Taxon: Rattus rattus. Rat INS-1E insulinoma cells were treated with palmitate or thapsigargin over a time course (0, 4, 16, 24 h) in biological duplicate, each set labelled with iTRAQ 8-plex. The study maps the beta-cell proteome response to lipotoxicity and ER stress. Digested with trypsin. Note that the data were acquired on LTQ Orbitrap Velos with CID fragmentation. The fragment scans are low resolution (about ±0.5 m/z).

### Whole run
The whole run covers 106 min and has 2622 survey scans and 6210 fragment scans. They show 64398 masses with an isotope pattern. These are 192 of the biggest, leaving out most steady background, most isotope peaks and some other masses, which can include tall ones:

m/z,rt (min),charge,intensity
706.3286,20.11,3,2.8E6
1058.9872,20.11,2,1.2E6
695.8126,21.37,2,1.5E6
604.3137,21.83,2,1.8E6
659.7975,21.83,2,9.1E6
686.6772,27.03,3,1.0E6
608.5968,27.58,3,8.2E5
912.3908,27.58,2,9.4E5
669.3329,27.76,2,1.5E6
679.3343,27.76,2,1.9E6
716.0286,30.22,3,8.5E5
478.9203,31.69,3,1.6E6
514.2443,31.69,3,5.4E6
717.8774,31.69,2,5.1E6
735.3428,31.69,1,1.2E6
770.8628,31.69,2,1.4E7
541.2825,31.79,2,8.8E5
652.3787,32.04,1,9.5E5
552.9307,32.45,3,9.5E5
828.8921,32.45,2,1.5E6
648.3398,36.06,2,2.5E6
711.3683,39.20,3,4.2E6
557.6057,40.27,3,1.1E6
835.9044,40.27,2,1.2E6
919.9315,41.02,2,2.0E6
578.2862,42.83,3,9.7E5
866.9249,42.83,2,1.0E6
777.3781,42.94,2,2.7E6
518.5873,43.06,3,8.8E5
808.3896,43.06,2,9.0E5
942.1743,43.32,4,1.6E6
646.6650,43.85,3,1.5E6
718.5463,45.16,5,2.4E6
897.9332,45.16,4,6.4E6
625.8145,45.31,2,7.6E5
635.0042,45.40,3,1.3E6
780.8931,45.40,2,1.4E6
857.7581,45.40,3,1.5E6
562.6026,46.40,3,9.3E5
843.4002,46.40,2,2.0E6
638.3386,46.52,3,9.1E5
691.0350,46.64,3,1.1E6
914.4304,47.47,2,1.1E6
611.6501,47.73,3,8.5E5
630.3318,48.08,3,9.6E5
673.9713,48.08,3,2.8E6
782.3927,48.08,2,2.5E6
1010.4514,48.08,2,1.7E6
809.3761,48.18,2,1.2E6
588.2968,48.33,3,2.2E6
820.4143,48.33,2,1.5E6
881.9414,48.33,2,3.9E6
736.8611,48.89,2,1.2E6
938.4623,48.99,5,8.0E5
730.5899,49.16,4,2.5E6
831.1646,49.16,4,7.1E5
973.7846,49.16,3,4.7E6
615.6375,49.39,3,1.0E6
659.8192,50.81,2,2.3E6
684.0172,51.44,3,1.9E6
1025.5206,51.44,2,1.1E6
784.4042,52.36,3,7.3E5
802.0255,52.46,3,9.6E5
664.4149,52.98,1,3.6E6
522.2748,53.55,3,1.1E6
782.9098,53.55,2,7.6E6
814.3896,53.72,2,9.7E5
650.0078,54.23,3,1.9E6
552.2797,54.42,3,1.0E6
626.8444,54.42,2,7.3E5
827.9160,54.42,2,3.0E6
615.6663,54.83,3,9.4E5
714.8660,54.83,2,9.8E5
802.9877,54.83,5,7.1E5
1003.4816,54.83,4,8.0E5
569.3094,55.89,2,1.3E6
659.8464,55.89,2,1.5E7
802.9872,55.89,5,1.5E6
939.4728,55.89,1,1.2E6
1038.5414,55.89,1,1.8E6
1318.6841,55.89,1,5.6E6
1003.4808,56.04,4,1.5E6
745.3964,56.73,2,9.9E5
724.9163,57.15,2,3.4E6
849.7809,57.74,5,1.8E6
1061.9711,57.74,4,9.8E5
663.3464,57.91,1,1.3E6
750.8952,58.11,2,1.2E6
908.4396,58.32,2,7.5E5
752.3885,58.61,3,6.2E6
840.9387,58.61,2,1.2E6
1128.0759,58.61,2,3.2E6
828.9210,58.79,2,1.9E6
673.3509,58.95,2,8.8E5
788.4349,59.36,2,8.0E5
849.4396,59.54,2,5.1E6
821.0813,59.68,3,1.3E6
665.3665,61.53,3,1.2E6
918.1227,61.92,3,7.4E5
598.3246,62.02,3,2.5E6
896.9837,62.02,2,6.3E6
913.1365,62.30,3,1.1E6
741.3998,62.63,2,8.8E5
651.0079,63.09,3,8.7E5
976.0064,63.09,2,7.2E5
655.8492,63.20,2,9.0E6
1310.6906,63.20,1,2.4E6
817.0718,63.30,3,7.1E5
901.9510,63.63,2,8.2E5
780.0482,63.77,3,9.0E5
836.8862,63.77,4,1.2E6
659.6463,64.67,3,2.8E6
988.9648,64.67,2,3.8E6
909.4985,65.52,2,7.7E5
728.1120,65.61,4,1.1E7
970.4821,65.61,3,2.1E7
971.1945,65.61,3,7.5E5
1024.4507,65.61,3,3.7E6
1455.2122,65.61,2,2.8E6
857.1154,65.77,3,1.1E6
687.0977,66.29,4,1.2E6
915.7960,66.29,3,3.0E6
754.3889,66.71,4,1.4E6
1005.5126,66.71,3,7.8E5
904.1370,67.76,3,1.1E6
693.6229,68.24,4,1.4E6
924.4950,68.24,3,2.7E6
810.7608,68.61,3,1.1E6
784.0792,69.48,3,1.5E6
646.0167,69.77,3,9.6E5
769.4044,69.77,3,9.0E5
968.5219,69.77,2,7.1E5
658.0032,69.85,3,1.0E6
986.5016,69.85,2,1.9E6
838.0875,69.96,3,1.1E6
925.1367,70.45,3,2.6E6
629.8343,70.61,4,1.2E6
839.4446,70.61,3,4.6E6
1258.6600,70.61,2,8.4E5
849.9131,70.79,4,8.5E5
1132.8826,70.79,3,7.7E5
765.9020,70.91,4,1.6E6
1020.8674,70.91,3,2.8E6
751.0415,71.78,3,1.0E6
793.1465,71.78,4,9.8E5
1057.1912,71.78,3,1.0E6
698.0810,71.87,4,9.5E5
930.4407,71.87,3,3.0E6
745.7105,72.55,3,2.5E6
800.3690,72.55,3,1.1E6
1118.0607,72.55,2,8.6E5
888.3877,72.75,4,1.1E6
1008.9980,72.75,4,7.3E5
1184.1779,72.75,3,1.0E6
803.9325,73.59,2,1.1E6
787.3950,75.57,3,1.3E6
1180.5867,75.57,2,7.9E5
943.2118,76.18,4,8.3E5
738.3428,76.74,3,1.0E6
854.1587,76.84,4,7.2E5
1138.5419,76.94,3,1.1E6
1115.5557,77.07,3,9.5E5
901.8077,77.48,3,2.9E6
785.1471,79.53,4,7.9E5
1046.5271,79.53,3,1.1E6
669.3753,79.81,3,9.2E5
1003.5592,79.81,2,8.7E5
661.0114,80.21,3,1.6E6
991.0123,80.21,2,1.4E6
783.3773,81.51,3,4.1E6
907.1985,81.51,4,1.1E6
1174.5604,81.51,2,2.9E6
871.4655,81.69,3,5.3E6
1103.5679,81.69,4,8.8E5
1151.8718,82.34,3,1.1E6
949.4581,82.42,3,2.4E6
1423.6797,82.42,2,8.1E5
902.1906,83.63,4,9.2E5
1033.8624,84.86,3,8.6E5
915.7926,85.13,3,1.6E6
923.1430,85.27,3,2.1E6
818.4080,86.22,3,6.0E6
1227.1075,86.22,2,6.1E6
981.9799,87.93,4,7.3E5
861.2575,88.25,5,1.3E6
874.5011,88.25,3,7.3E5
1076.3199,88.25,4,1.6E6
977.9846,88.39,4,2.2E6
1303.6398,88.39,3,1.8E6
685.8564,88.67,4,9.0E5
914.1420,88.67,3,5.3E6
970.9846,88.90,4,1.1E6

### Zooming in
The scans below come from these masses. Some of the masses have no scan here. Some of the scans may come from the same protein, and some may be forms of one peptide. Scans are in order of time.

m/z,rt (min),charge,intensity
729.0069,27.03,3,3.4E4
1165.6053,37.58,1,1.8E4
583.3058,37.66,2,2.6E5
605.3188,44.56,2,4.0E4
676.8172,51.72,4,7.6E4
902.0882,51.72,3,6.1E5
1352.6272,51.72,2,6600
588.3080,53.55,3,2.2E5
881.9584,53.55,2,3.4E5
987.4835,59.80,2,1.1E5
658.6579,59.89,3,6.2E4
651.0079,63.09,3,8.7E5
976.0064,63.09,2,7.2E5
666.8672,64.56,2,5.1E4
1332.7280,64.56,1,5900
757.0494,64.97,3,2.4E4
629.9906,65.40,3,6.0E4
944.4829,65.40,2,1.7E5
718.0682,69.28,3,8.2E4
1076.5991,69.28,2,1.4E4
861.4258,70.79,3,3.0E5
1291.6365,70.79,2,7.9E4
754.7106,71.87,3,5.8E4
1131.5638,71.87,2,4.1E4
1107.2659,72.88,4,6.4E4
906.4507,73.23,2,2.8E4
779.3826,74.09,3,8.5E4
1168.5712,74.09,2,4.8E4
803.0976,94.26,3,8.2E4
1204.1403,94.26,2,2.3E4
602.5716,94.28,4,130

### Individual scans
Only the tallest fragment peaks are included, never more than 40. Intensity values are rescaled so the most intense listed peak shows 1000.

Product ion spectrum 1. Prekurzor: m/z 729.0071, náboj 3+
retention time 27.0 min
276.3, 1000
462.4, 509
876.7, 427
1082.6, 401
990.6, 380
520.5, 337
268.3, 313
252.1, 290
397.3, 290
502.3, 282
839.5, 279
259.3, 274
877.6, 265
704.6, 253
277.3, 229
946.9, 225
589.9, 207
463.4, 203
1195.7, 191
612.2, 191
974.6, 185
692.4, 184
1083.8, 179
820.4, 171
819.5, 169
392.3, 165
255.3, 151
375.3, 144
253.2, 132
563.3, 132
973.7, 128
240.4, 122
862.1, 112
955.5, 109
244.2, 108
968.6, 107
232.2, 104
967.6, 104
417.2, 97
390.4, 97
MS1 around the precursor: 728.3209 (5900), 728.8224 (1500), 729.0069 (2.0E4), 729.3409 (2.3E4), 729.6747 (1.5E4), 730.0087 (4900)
Peptide matches:
  [+304.2054]-SQGDM[+15.9949]QDLNGN[+0.9840]NQSVTR, 75%
  [+304.2054]-SQGDM[+15.9949]QDLNGNN[+0.9840]QSVTR, 15%
Source protein: Signal transducer and activator of transcription 3 (Stat3, P52631, Rattus norvegicus)
Ions assigned for the first candidate: 276.3 is y2; 375.3 is y3; 462.4 is y4; 704.6 is y6; 819.5 is y7; 876.7 is y8; 990.6 is y9; 392.3 is b1; 520.5 is b2; 692.4 is b4; 839.5 is b5; 967.6 is b6; 1082.6 is b7; 1195.7 is b8; 955.5 is b15²⁺; 259.3 is y2-NH3; 463.4 is y4+i; 877.6 is y8+i; 1083.8 is b7+i

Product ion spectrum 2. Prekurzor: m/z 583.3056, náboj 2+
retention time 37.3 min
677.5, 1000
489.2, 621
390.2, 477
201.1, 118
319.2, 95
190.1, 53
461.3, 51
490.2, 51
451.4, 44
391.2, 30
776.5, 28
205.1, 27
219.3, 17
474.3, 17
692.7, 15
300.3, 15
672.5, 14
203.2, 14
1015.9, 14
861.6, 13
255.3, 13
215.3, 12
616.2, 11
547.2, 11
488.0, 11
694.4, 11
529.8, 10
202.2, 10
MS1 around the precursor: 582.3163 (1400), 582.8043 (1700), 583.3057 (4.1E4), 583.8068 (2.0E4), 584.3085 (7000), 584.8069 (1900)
Peptide matches:
  [+42.0106]-M[+15.9949]EAVPEK[+304.2054], 99%
Source protein: Large ribosomal subunit protein uL30 (Rpl7, P05426, Rattus norvegicus)
Ions assigned: 451.4 is y1; 677.5 is y3; 776.5 is y4; 190.1 is b1; 319.2 is b2; 390.2 is b3; 489.2 is b4; 461.3 is a4; 391.2 is b3+i; 490.2 is b4+i

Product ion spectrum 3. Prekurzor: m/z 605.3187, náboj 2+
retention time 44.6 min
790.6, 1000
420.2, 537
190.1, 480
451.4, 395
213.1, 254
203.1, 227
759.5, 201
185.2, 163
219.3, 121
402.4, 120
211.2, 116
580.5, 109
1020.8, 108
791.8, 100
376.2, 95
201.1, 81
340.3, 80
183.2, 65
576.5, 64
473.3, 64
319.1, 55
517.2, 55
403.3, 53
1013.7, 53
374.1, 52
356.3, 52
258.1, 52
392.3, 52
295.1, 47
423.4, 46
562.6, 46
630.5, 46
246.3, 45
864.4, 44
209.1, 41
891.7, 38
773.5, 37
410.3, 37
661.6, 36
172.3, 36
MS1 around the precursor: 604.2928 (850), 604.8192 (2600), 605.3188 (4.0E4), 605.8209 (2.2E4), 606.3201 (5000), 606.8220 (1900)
Peptide matches:
  [+42.0106]-M[+15.9949]ETPLEK[+304.2054], 99%
Source protein: Protein S100-A5 (S100a5, P63083, Rattus norvegicus)
Ions assigned: 451.4 is y1; 580.5 is y2; 790.6 is y4; 891.7 is y5; 1020.8 is y6; 190.1 is b1; 319.1 is b2; 420.2 is b3; 517.2 is b4; 630.5 is b5; 759.5 is b6; 773.5 is y4-NH3; 402.4 is b3-H2O; 392.3 is a3

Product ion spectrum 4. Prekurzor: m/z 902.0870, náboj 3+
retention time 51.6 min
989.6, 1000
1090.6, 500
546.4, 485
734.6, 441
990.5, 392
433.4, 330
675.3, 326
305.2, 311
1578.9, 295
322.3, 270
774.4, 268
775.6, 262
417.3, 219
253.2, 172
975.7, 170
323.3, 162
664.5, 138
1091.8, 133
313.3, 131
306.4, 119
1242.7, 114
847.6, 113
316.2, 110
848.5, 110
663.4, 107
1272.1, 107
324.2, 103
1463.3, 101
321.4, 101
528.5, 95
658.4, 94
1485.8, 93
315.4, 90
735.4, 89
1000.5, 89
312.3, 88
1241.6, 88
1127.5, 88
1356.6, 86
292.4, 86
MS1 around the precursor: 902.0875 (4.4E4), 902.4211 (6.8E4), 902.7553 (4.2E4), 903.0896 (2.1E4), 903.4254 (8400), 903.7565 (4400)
Peptide matches:
  [+304.2054]-QTEALQDEEDDHSQVEELER, 99%
Source protein: Pyridoxal-dependent decarboxylase domain-containing protein 1 (Pdxdc1, A0A1W2Q6L1, Rattus norvegicus)
Ions assigned: 417.3 is y3; 546.4 is y4; 675.3 is y5; 774.4 is y6; 989.6 is y8; 1241.6 is y10; 1356.6 is y11; 1485.8 is y12; 433.4 is b1; 663.4 is b3; 734.6 is b4; 847.6 is b5; 975.7 is b6; 1090.6 is b7; 1578.9 is b11; 658.4 is y5-NH3; 1127.5 is y19-H2O²⁺; 735.4 is b4+i; 990.5 is y8+i; 1091.8 is b7+i

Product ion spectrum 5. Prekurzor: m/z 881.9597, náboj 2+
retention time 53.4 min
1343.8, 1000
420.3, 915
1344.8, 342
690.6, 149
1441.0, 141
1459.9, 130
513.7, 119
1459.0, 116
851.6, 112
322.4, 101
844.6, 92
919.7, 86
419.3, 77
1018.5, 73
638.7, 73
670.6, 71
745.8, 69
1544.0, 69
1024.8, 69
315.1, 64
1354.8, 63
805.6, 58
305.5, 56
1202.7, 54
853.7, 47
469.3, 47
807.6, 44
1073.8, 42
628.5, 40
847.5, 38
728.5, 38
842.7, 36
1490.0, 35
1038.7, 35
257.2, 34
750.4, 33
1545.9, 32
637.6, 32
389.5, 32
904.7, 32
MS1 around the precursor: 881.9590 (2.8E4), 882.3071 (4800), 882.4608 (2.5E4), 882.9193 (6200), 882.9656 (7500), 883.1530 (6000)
Peptide matches:
  [+304.2054]-DPEVVNDESSLVR, 99%
Source protein: Beta-secretase 2 (Bace2, Q6IE75, Rattus norvegicus)
Ions assigned: 690.6 is y6; 805.6 is y7; 919.7 is y8; 1018.5 is y9; 1343.8 is y12; 420.3 is b1; 844.6 is b5; 1073.8 is b7; 1202.7 is b8; 1490.0 is b11; 257.2 is y2-NH3; 628.5 is b3-H2O; 1344.8 is y12+i

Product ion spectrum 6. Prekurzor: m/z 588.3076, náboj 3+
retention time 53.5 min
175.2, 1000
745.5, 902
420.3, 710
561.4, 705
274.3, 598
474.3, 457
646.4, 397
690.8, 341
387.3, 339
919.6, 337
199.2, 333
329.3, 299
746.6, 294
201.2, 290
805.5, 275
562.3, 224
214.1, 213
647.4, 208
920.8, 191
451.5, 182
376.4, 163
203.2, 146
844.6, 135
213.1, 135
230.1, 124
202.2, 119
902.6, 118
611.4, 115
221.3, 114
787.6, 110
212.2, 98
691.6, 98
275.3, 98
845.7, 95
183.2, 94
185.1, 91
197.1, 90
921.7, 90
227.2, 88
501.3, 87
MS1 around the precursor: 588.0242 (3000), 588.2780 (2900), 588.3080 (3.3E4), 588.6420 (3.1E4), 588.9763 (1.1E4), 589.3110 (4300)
Same neutral mass as scan 5, in a different charge state and at about the same time. The peaks in common include that scan's b1, b5, y7 and y8.
Peptide matches:
  [+304.2054]-DPEVVNDESSLVR, 99%
Source protein: Beta-secretase 2 (Bace2, Q6IE75, Rattus norvegicus)
Ions assigned: 175.2 is y1; 274.3 is y2; 387.3 is y3; 474.3 is y4; 561.4 is y5; 805.5 is y7; 919.6 is y8; 420.3 is b1; 646.4 is b3; 844.6 is b5; 451.5 is y8-H2O²⁺; 745.5 is b4 or b11²⁺; 562.3 is y5+i; 647.4 is b3+i; 845.7 is b5+i; 920.8 is y8+i

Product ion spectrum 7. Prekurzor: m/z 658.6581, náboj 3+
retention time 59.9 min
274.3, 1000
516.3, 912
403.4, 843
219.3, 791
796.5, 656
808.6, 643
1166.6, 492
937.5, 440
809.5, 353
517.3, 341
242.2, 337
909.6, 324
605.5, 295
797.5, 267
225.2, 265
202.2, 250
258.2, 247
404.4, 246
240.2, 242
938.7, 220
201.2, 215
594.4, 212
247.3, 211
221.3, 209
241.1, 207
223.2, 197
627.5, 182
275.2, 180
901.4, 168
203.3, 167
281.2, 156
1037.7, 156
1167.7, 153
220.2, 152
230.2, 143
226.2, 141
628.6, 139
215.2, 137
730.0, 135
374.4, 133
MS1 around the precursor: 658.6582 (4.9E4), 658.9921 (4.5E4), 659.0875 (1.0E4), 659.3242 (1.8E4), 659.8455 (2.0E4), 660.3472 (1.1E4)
Peptide matches:
  [+304.2054]-SSDSDLQEYELEVR, 99%
Source protein: Fibronectin type III domain containing 3B (Fndc3b, A0ABK0LL52, Rattus norvegicus)
Ions assigned: 274.3 is y2; 403.4 is y3; 202.2 is y3²⁺; 516.3 is y4; 808.6 is y6; 937.5 is y7; 240.2 is b2²⁺; 594.4 is b3; 796.5 is b5; 909.6 is b6; 1037.7 is b7; 1166.6 is b8; 730.0 is b10²⁺; 627.5 is y5-H2O; 404.4 is y3+i; 517.3 is y4+i; 797.5 is b5+i; 809.5 is y6+i; 938.7 is y7+i; 1167.7 is b8+i

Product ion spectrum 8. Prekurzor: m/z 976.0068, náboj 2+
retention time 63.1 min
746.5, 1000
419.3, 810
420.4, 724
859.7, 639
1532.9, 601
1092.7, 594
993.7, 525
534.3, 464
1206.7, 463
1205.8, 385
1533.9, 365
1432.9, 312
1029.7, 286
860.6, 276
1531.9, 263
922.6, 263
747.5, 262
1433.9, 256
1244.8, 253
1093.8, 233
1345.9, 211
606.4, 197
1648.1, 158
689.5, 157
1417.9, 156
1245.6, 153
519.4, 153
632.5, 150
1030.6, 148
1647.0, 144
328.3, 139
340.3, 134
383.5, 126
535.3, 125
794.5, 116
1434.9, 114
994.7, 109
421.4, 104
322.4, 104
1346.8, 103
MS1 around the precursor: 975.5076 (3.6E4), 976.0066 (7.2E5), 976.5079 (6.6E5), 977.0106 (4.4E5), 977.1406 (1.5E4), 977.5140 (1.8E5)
Peptide matches:
  [+304.2054]-DVSTSQAVLPDDFPR, 99%
Source protein: Insulin-like growth factor 2 (Igf2, P01346, Rattus norvegicus)
Ions assigned: 419.3 is y3; 534.3 is y4; 746.5 is y6; 859.7 is y7; 1029.7 is y9; 1244.8 is y11; 1345.9 is y12; 1432.9 is y13; 1531.9 is y14; 519.4 is b2; 606.4 is b3; 794.5 is b5; 922.6 is b6; 993.7 is b7; 1092.7 is b8; 1205.8 is b9; 1417.9 is b11; 1532.9 is b12; 632.5 is y5-NH3; 689.5 is b4-H2O; 535.3 is y4+i; 747.5 is y6+i; 860.6 is y7+i; 994.7 is b7+i; 1030.6 is y9+i; 1093.8 is b8+i; 1245.6 is y11+i; 1346.8 is y12+i; 1433.9 is y13+i; 1533.9 is b12+i

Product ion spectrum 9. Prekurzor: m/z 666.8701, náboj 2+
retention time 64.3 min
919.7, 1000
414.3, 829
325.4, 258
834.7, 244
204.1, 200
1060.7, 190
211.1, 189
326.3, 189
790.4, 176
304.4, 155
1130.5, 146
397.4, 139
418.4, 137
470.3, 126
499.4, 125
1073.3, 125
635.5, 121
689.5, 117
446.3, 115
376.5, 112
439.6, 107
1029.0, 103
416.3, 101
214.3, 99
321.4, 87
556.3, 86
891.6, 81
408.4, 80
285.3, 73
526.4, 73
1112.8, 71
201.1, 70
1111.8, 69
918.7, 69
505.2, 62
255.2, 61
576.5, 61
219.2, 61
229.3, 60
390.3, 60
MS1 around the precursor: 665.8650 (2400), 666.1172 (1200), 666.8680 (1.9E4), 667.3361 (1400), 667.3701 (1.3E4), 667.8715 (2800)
Peptide matches:
  [+304.2054]-AEALTEPLNA, 99%
Source protein: CKLF-like MARVEL transmembrane domain containing 6 (Cmtm6, A0ABK0L657, Rattus norvegicus)
Ions assigned: 204.1 is y2; 414.3 is y4; 376.5 is b1; 505.2 is b2; 576.5 is b3; 689.5 is b4; 790.4 is b5; 919.7 is b6; 397.4 is y4-NH3; 526.4 is y5-NH3; 1111.8 is b8-H2O; 1112.8 is b8-NH3; 891.6 is a6

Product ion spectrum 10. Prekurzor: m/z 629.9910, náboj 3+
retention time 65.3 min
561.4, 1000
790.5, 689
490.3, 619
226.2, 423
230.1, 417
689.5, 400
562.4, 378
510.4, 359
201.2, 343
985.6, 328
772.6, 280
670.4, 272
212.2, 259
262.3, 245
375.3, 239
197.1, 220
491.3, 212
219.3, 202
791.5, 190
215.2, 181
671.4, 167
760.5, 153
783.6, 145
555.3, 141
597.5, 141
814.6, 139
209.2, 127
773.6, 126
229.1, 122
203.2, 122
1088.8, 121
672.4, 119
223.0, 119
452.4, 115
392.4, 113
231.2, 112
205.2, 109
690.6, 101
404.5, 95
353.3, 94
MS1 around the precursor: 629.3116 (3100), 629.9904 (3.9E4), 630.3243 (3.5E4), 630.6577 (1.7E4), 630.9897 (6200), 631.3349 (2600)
Peptide matches:
  [+304.2054]-SYDLSDITQADLSR, 99%
Source protein: Leucine rich repeats and calponin homology domain containing 4 (Sap25, A0A8I6AJ79, Rattus norvegicus)
Ions assigned: 262.3 is y2; 375.3 is y3; 490.3 is y4; 561.4 is y5; 689.5 is y6; 790.5 is y7; 452.4 is y8²⁺; 392.4 is b1; 555.3 is b2; 670.4 is b3; 783.6 is b4; 985.6 is b6; 491.3 is y4+i; 562.4 is y5+i; 690.6 is y6+i; 791.5 is y7+i

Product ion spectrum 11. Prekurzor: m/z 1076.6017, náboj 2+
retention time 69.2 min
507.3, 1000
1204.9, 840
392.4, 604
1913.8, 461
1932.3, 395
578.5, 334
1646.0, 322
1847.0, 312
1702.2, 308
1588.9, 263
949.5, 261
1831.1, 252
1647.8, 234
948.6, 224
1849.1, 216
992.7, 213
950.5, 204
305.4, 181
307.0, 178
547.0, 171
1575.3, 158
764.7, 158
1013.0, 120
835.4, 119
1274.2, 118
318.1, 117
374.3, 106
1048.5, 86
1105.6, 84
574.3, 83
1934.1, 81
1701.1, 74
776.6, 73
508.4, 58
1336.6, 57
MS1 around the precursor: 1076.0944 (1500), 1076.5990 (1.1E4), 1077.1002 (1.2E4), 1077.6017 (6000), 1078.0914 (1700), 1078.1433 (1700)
Peptide matches:
  [+304.2054]-SDAPTGDVLLDEALK[+304.2054], 99%
Source protein: Golgi phosphoprotein 3 (Golph3, Q9ERE4, Rattus norvegicus)
Ions assigned: 764.7 is y4; 992.7 is y6; 1105.6 is y7; 1204.9 is y8; 1646.0 is y13; 392.4 is b1; 507.3 is b2; 578.5 is b3; 776.6 is b5; 948.6 is b7; 1588.9 is b13; 1702.2 is b14; 508.4 is b2+i

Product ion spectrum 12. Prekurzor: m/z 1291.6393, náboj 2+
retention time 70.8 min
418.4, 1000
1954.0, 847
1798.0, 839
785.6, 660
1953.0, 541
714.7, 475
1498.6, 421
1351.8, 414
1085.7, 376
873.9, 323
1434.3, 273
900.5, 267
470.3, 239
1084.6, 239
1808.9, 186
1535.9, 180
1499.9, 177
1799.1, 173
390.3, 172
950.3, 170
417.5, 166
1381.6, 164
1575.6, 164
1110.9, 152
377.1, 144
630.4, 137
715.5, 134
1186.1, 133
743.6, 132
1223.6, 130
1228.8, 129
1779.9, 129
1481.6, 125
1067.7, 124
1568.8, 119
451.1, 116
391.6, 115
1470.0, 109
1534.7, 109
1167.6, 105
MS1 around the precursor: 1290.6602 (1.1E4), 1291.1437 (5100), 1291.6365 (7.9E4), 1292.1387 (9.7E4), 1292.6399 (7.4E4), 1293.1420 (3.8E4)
Peptide matches:
  [+304.2054]-LPDGSSFTNQFPSDAPLEEAR, 90%
Source protein: UBX domain-containing protein 4 (Ubxn4, Q5HZY0, Rattus norvegicus)
Ions assigned: 714.7 is y6; 785.6 is y7; 900.5 is y8; 1084.6 is y10; 1808.9 is y16; 1953.0 is y18; 418.4 is b1; 630.4 is b3; 1223.6 is b9; 1351.8 is b10; 1498.6 is b11; 1798.0 is b14; 1067.7 is y10-NH3; 1779.9 is b14-H2O; 390.3 is a1; 1799.1 is b14+i

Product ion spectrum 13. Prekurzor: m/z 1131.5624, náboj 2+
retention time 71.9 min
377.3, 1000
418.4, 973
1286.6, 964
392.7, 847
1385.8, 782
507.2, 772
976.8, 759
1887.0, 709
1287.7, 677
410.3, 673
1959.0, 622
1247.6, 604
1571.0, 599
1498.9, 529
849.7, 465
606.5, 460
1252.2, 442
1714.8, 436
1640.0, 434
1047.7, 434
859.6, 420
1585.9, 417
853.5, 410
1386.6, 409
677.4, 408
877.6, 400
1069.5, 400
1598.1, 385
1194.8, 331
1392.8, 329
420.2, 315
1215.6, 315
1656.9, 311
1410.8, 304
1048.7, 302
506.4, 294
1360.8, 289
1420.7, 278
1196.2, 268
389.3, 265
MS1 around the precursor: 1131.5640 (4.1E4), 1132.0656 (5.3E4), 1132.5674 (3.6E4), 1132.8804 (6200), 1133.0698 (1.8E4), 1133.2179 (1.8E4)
Peptide matches:
  [+304.2054]-SDVASLVAFGGTPYTDSDR, 99%
Source protein: Kelch-like family member 26 (Klhl26, A0ABK0LIM8, Rattus norvegicus)
Ions assigned: 377.3 is y3; 853.5 is y7; 506.4 is y9²⁺; 1215.6 is y11; 1286.6 is y12; 1385.8 is y13; 1498.9 is y14; 1585.9 is y15; 1656.9 is y16; 507.2 is b2; 606.5 is b3; 677.4 is b4; 877.6 is b6; 976.8 is b7; 1047.7 is b8; 1194.8 is b9; 859.6 is b6-H2O; 1048.7 is b8+i; 1287.7 is y12+i; 1386.6 is y13+i

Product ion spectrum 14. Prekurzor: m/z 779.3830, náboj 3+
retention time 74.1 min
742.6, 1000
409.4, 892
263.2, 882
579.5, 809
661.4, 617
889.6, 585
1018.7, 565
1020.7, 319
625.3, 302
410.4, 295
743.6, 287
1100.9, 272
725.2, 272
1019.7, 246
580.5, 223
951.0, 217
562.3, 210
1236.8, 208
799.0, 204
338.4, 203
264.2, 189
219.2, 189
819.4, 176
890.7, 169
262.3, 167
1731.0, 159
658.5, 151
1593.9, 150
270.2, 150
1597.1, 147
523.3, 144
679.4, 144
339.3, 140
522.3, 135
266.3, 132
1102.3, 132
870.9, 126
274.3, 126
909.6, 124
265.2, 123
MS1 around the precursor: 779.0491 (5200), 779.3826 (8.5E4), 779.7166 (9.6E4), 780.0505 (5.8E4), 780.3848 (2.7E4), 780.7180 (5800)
Peptide matches:
  [+304.2054]-ENIDIEAFDNEYGLAYR, 99%
Source protein: DENN domain containing 4C (Dennd4c, A0ABK0L1E9, Rattus norvegicus)
Ions assigned: 338.4 is y2; 409.4 is y3; 522.3 is y4; 579.5 is y5; 742.6 is y6; 661.4 is b3; 889.6 is b5; 1018.7 is b6; 1236.8 is b8; 870.9 is b12-H2O²⁺; 410.4 is y3+i; 580.5 is y5+i; 743.6 is y6+i; 890.7 is b5+i; 1019.7 is b6+i

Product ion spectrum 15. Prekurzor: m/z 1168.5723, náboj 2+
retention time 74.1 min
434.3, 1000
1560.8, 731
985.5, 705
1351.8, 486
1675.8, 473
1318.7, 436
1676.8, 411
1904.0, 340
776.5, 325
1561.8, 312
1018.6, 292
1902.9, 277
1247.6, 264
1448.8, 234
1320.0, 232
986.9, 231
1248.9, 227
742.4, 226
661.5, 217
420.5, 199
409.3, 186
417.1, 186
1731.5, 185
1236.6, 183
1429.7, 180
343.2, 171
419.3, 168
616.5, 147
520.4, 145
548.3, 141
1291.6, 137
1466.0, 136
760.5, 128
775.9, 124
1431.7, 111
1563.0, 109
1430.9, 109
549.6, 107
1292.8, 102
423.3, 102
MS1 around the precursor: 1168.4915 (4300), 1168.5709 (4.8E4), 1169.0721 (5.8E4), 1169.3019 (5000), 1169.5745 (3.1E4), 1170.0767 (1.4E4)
The same neutral mass as scan 14, at another charge and at about the same time. The peaks in common include scan 14's b3, b6, b8, y3 and y6.
Peptide matches:
  [+304.2054]-ENIDIEAFDNEYGLAYR, 99%
Source protein: DENN domain containing 4C (Dennd4c, A0ABK0L1E9, Rattus norvegicus)
Ions assigned: 409.3 is y3; 742.4 is y6; 985.5 is y8; 1247.6 is y10; 1318.7 is y11; 1560.8 is y13; 1675.8 is y14; 1902.9 is y16; 434.3 is b1; 548.3 is b2; 661.5 is b3; 776.5 is b4; 1018.6 is b6; 1236.6 is b8; 1351.8 is b9; 1466.0 is b10; 1429.7 is y12-H2O; 1448.8 is b10-NH3; 520.4 is a2; 1561.8 is y13+i; 1676.8 is y14+i; 1904.0 is y16+i

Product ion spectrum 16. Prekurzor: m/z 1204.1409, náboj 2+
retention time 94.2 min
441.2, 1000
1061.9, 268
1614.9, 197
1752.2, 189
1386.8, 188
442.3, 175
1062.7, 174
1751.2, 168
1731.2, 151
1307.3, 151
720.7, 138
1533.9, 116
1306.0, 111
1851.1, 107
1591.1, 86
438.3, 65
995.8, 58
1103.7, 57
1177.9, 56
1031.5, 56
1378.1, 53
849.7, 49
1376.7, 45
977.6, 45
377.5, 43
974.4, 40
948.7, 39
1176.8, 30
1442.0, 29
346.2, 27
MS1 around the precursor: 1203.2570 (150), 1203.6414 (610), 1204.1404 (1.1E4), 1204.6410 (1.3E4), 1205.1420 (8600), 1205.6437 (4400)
Peptide matches:
  [+42.0106]-SESLVVC[+57.0215]DVAEDLVEK[+304.2054]LR, 99%
Source protein: Glia maturation factor beta (Gmfb, Q63228, Rattus norvegicus)
Ions assigned: 720.7 is y3; 849.7 is y4; 948.7 is y5; 1061.9 is y6; 1176.8 is y7; 1306.0 is y8; 1376.7 is y9; 1591.1 is y11; 1751.2 is y12; 346.2 is b3; 1031.5 is b9; 441.2 is b4-H2O; 1442.0 is b13-H2O; 442.3 is b4-H2O+i; 1752.2 is y12+i

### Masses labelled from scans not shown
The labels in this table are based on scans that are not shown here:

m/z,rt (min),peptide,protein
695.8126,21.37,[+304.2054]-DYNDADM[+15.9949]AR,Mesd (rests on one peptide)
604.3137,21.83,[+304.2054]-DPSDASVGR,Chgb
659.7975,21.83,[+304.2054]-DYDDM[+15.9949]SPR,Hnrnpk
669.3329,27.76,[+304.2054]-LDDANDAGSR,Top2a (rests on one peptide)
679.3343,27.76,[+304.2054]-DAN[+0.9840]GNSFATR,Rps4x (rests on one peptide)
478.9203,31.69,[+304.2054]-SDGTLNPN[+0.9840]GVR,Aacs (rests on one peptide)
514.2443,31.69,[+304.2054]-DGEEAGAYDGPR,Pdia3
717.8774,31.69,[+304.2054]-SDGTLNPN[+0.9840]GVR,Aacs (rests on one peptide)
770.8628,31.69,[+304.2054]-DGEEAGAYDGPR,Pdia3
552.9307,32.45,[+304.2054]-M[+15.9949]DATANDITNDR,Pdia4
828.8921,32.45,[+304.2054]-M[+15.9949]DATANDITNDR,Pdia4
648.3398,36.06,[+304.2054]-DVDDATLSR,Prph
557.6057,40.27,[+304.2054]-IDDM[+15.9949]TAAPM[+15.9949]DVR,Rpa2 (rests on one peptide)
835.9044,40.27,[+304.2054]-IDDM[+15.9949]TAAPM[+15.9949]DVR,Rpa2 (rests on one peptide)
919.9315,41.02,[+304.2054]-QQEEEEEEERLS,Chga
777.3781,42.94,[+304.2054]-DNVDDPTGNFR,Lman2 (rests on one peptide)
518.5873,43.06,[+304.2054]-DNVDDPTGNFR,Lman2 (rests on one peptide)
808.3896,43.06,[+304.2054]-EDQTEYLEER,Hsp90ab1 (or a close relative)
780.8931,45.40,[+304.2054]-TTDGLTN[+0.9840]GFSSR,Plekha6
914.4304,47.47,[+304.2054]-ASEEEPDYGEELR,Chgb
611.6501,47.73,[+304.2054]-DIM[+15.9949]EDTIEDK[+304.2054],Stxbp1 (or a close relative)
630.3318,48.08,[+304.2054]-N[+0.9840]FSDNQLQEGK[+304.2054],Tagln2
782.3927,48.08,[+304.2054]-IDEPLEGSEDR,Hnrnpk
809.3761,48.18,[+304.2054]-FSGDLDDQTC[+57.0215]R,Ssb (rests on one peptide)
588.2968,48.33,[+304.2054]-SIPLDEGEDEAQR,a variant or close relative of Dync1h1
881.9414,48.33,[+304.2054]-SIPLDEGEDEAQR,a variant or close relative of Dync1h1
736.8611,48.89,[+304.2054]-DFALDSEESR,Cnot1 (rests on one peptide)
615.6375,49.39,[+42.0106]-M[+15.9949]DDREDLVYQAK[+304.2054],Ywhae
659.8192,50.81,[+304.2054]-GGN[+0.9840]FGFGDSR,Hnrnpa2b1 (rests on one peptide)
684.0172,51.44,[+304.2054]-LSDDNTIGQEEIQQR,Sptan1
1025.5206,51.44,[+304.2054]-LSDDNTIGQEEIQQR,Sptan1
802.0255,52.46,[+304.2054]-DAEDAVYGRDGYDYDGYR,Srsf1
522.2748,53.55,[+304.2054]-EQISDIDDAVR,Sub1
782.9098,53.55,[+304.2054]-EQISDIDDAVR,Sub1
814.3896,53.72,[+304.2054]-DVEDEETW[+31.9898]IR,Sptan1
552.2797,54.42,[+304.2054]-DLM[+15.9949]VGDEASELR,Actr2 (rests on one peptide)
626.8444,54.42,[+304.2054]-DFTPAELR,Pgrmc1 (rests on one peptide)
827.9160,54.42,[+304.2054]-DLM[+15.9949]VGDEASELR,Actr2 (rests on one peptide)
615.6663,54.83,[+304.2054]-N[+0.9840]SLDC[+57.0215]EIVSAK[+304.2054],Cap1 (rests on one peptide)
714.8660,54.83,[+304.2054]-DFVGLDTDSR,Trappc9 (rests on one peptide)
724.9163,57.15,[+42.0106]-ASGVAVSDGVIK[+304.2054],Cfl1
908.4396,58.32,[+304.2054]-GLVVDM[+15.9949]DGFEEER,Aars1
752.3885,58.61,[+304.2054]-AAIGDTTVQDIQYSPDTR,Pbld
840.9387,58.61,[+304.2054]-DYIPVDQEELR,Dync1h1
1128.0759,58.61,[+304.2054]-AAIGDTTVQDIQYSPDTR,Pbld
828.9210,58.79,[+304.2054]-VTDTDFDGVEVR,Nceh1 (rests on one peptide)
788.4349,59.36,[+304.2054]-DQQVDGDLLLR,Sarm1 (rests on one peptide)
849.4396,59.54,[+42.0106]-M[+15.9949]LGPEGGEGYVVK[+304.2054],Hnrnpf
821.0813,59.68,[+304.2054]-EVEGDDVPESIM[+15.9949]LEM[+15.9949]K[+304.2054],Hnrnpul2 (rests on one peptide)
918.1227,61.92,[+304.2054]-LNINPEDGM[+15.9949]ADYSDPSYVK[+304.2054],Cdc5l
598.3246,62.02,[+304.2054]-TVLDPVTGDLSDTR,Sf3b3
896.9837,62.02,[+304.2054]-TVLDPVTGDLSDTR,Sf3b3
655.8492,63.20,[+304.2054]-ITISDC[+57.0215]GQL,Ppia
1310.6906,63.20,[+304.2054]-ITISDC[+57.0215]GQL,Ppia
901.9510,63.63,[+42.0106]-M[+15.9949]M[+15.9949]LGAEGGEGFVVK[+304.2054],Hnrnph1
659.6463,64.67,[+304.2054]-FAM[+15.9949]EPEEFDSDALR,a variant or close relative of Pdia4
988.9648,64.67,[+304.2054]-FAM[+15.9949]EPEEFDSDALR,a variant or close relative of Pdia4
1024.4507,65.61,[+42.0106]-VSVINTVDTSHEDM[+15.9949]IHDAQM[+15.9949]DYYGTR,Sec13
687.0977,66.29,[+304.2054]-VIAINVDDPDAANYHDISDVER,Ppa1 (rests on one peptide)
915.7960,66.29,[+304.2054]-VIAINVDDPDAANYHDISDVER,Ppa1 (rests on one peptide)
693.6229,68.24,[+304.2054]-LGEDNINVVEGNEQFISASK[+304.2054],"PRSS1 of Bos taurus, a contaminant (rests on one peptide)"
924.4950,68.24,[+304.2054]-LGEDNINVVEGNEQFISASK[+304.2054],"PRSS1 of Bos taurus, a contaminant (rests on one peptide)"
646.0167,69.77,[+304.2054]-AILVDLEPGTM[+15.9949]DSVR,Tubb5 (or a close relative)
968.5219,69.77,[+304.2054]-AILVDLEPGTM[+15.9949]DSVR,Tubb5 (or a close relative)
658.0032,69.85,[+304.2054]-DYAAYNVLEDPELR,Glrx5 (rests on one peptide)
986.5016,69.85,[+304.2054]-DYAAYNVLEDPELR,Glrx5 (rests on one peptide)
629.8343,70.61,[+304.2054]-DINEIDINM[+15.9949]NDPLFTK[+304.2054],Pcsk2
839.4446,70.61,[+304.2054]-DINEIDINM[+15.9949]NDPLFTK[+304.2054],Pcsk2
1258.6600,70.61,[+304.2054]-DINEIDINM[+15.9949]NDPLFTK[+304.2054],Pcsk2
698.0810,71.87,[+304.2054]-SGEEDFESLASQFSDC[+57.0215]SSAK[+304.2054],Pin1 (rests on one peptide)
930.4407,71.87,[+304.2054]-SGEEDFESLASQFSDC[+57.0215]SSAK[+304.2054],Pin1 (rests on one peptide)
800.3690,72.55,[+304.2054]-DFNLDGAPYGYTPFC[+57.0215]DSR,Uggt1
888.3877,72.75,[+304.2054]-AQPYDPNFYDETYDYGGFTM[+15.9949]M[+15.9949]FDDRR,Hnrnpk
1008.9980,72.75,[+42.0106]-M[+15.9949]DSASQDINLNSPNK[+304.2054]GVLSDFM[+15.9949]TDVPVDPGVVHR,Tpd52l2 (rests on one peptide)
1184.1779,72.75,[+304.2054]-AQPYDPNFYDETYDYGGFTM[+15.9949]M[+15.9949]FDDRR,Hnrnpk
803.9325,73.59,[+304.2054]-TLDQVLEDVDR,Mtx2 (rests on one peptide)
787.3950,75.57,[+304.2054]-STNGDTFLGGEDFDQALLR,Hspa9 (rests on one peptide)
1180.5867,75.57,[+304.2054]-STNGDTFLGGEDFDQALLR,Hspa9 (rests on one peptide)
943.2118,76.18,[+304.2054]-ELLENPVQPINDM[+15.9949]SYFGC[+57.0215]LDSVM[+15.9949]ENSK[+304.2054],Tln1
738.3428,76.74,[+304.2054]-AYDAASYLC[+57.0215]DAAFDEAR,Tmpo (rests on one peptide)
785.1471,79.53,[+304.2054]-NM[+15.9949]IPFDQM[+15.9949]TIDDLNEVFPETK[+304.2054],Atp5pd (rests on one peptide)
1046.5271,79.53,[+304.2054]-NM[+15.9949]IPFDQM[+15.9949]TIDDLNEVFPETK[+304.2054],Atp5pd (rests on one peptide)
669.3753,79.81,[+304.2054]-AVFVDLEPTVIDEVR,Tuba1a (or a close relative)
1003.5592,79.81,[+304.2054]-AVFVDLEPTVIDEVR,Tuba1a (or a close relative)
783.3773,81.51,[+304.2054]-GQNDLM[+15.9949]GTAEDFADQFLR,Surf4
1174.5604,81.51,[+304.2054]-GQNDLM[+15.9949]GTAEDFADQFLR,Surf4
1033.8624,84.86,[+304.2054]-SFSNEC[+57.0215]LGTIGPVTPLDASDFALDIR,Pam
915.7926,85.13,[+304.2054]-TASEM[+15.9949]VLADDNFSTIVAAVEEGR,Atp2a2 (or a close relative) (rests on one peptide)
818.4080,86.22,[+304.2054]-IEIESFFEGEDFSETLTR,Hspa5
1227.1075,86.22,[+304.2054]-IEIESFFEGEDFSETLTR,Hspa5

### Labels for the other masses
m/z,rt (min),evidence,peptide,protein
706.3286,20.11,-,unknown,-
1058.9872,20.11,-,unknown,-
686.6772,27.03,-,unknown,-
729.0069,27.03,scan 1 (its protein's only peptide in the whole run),[+304.2054]-SQGDM[+15.9949]QDLNGN[+0.9840]NQSVTR (site uncertain),Stat3 (rests on one peptide)
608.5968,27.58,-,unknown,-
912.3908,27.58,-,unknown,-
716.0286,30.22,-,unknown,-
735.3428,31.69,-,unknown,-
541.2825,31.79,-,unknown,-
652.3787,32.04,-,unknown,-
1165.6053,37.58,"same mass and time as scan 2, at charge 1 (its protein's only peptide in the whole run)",[+42.0106]-M[+15.9949]EAVPEK[+304.2054],Rpl7 (rests on one peptide)
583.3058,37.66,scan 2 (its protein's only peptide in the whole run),[+42.0106]-M[+15.9949]EAVPEK[+304.2054],Rpl7 (rests on one peptide)
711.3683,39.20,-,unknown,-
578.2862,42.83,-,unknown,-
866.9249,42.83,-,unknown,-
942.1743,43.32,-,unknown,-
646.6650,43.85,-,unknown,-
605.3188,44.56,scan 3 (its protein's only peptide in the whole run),[+42.0106]-M[+15.9949]ETPLEK[+304.2054],S100a5 (rests on one peptide)
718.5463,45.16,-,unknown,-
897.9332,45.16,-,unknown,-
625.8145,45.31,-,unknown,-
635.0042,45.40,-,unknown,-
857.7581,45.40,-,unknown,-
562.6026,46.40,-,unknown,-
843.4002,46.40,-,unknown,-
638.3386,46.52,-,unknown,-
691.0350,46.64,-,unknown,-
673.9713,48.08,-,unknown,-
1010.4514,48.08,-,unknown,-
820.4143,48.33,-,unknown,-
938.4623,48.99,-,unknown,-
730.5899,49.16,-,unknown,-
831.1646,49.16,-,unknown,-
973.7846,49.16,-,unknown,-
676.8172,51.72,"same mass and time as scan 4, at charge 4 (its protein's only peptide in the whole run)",[+304.2054]-QTEALQDEEDDHSQVEELER,Pdxdc1 (rests on one peptide)
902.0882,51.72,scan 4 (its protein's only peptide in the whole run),[+304.2054]-QTEALQDEEDDHSQVEELER,Pdxdc1 (rests on one peptide)
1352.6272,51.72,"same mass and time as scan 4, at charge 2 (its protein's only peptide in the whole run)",[+304.2054]-QTEALQDEEDDHSQVEELER,Pdxdc1 (rests on one peptide)
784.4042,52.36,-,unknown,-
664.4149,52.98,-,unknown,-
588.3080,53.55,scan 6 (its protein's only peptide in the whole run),[+304.2054]-DPEVVNDESSLVR,Bace2 (rests on one peptide)
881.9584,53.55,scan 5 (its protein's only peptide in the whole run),[+304.2054]-DPEVVNDESSLVR,Bace2 (rests on one peptide)
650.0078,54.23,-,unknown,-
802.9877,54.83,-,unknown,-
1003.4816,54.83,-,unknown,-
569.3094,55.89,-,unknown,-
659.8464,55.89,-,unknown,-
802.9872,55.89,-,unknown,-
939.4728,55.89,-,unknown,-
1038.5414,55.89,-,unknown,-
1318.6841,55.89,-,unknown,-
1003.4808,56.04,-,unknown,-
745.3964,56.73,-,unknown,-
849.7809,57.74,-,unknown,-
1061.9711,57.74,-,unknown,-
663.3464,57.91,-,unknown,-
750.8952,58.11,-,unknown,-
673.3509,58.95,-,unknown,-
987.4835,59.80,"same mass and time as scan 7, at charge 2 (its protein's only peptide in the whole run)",[+304.2054]-SSDSDLQEYELEVR,Fndc3b (rests on one peptide)
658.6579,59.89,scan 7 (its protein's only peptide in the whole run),[+304.2054]-SSDSDLQEYELEVR,Fndc3b (rests on one peptide)
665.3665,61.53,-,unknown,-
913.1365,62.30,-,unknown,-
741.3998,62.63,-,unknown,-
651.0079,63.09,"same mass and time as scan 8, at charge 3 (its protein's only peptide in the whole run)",[+304.2054]-DVSTSQAVLPDDFPR,Igf2 (rests on one peptide)
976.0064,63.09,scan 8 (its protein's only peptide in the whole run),[+304.2054]-DVSTSQAVLPDDFPR,Igf2 (rests on one peptide)
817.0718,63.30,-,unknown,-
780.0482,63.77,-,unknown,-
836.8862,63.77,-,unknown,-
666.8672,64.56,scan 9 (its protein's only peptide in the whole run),[+304.2054]-AEALTEPLNA,Cmtm6 (rests on one peptide)
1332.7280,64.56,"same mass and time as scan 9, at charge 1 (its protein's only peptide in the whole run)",[+304.2054]-AEALTEPLNA,Cmtm6 (rests on one peptide)
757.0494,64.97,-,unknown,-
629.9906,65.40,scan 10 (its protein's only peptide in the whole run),[+304.2054]-SYDLSDITQADLSR,Sap25 (rests on one peptide)
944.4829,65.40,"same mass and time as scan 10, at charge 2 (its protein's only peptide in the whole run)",[+304.2054]-SYDLSDITQADLSR,Sap25 (rests on one peptide)
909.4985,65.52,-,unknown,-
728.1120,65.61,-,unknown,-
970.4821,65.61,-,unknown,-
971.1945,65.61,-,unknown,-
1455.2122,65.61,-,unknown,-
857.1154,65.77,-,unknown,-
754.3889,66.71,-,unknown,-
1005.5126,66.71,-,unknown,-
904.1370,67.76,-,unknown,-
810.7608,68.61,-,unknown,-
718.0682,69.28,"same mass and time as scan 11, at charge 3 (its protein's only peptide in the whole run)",[+304.2054]-SDAPTGDVLLDEALK[+304.2054],Golph3 (rests on one peptide)
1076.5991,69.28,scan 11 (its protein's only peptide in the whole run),[+304.2054]-SDAPTGDVLLDEALK[+304.2054],Golph3 (rests on one peptide)
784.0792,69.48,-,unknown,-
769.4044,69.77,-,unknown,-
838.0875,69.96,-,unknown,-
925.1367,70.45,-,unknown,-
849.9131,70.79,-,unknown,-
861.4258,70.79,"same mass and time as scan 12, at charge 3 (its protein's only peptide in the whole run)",[+304.2054]-LPDGSSFTNQFPSDAPLEEAR,Ubxn4 (rests on one peptide)
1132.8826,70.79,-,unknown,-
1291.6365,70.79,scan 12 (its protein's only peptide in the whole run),[+304.2054]-LPDGSSFTNQFPSDAPLEEAR,Ubxn4 (rests on one peptide)
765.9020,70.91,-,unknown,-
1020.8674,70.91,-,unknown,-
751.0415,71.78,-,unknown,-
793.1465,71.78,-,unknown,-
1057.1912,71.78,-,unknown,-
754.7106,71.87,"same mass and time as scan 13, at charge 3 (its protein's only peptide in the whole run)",[+304.2054]-SDVASLVAFGGTPYTDSDR,Klhl26 (rests on one peptide)
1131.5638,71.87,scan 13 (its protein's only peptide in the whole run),[+304.2054]-SDVASLVAFGGTPYTDSDR,Klhl26 (rests on one peptide)
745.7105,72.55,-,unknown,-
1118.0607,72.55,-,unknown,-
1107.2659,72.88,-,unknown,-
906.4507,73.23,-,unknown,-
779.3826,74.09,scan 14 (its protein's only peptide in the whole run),[+304.2054]-ENIDIEAFDNEYGLAYR,Dennd4c (rests on one peptide)
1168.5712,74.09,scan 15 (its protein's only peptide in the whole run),[+304.2054]-ENIDIEAFDNEYGLAYR,Dennd4c (rests on one peptide)
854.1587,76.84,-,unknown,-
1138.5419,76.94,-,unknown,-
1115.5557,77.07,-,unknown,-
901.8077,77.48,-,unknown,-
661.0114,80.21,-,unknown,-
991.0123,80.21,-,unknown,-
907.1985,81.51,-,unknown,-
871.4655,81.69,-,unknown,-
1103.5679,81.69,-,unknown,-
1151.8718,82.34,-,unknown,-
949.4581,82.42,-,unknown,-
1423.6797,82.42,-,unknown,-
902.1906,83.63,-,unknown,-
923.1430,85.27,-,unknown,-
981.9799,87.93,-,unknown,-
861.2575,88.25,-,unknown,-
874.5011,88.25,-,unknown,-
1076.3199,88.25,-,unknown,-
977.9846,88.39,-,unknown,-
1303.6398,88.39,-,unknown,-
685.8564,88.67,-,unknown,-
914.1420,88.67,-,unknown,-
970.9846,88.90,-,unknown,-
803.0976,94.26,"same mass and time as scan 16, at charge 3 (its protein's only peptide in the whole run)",[+42.0106]-SESLVVC[+57.0215]DVAEDLVEK[+304.2054]LR,Gmfb (rests on one peptide)
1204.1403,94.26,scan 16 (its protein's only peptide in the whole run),[+42.0106]-SESLVVC[+57.0215]DVAEDLVEK[+304.2054]LR,Gmfb (rests on one peptide)
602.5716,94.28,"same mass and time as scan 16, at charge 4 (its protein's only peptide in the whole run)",[+42.0106]-SESLVVC[+57.0215]DVAEDLVEK[+304.2054]LR,Gmfb (rests on one peptide)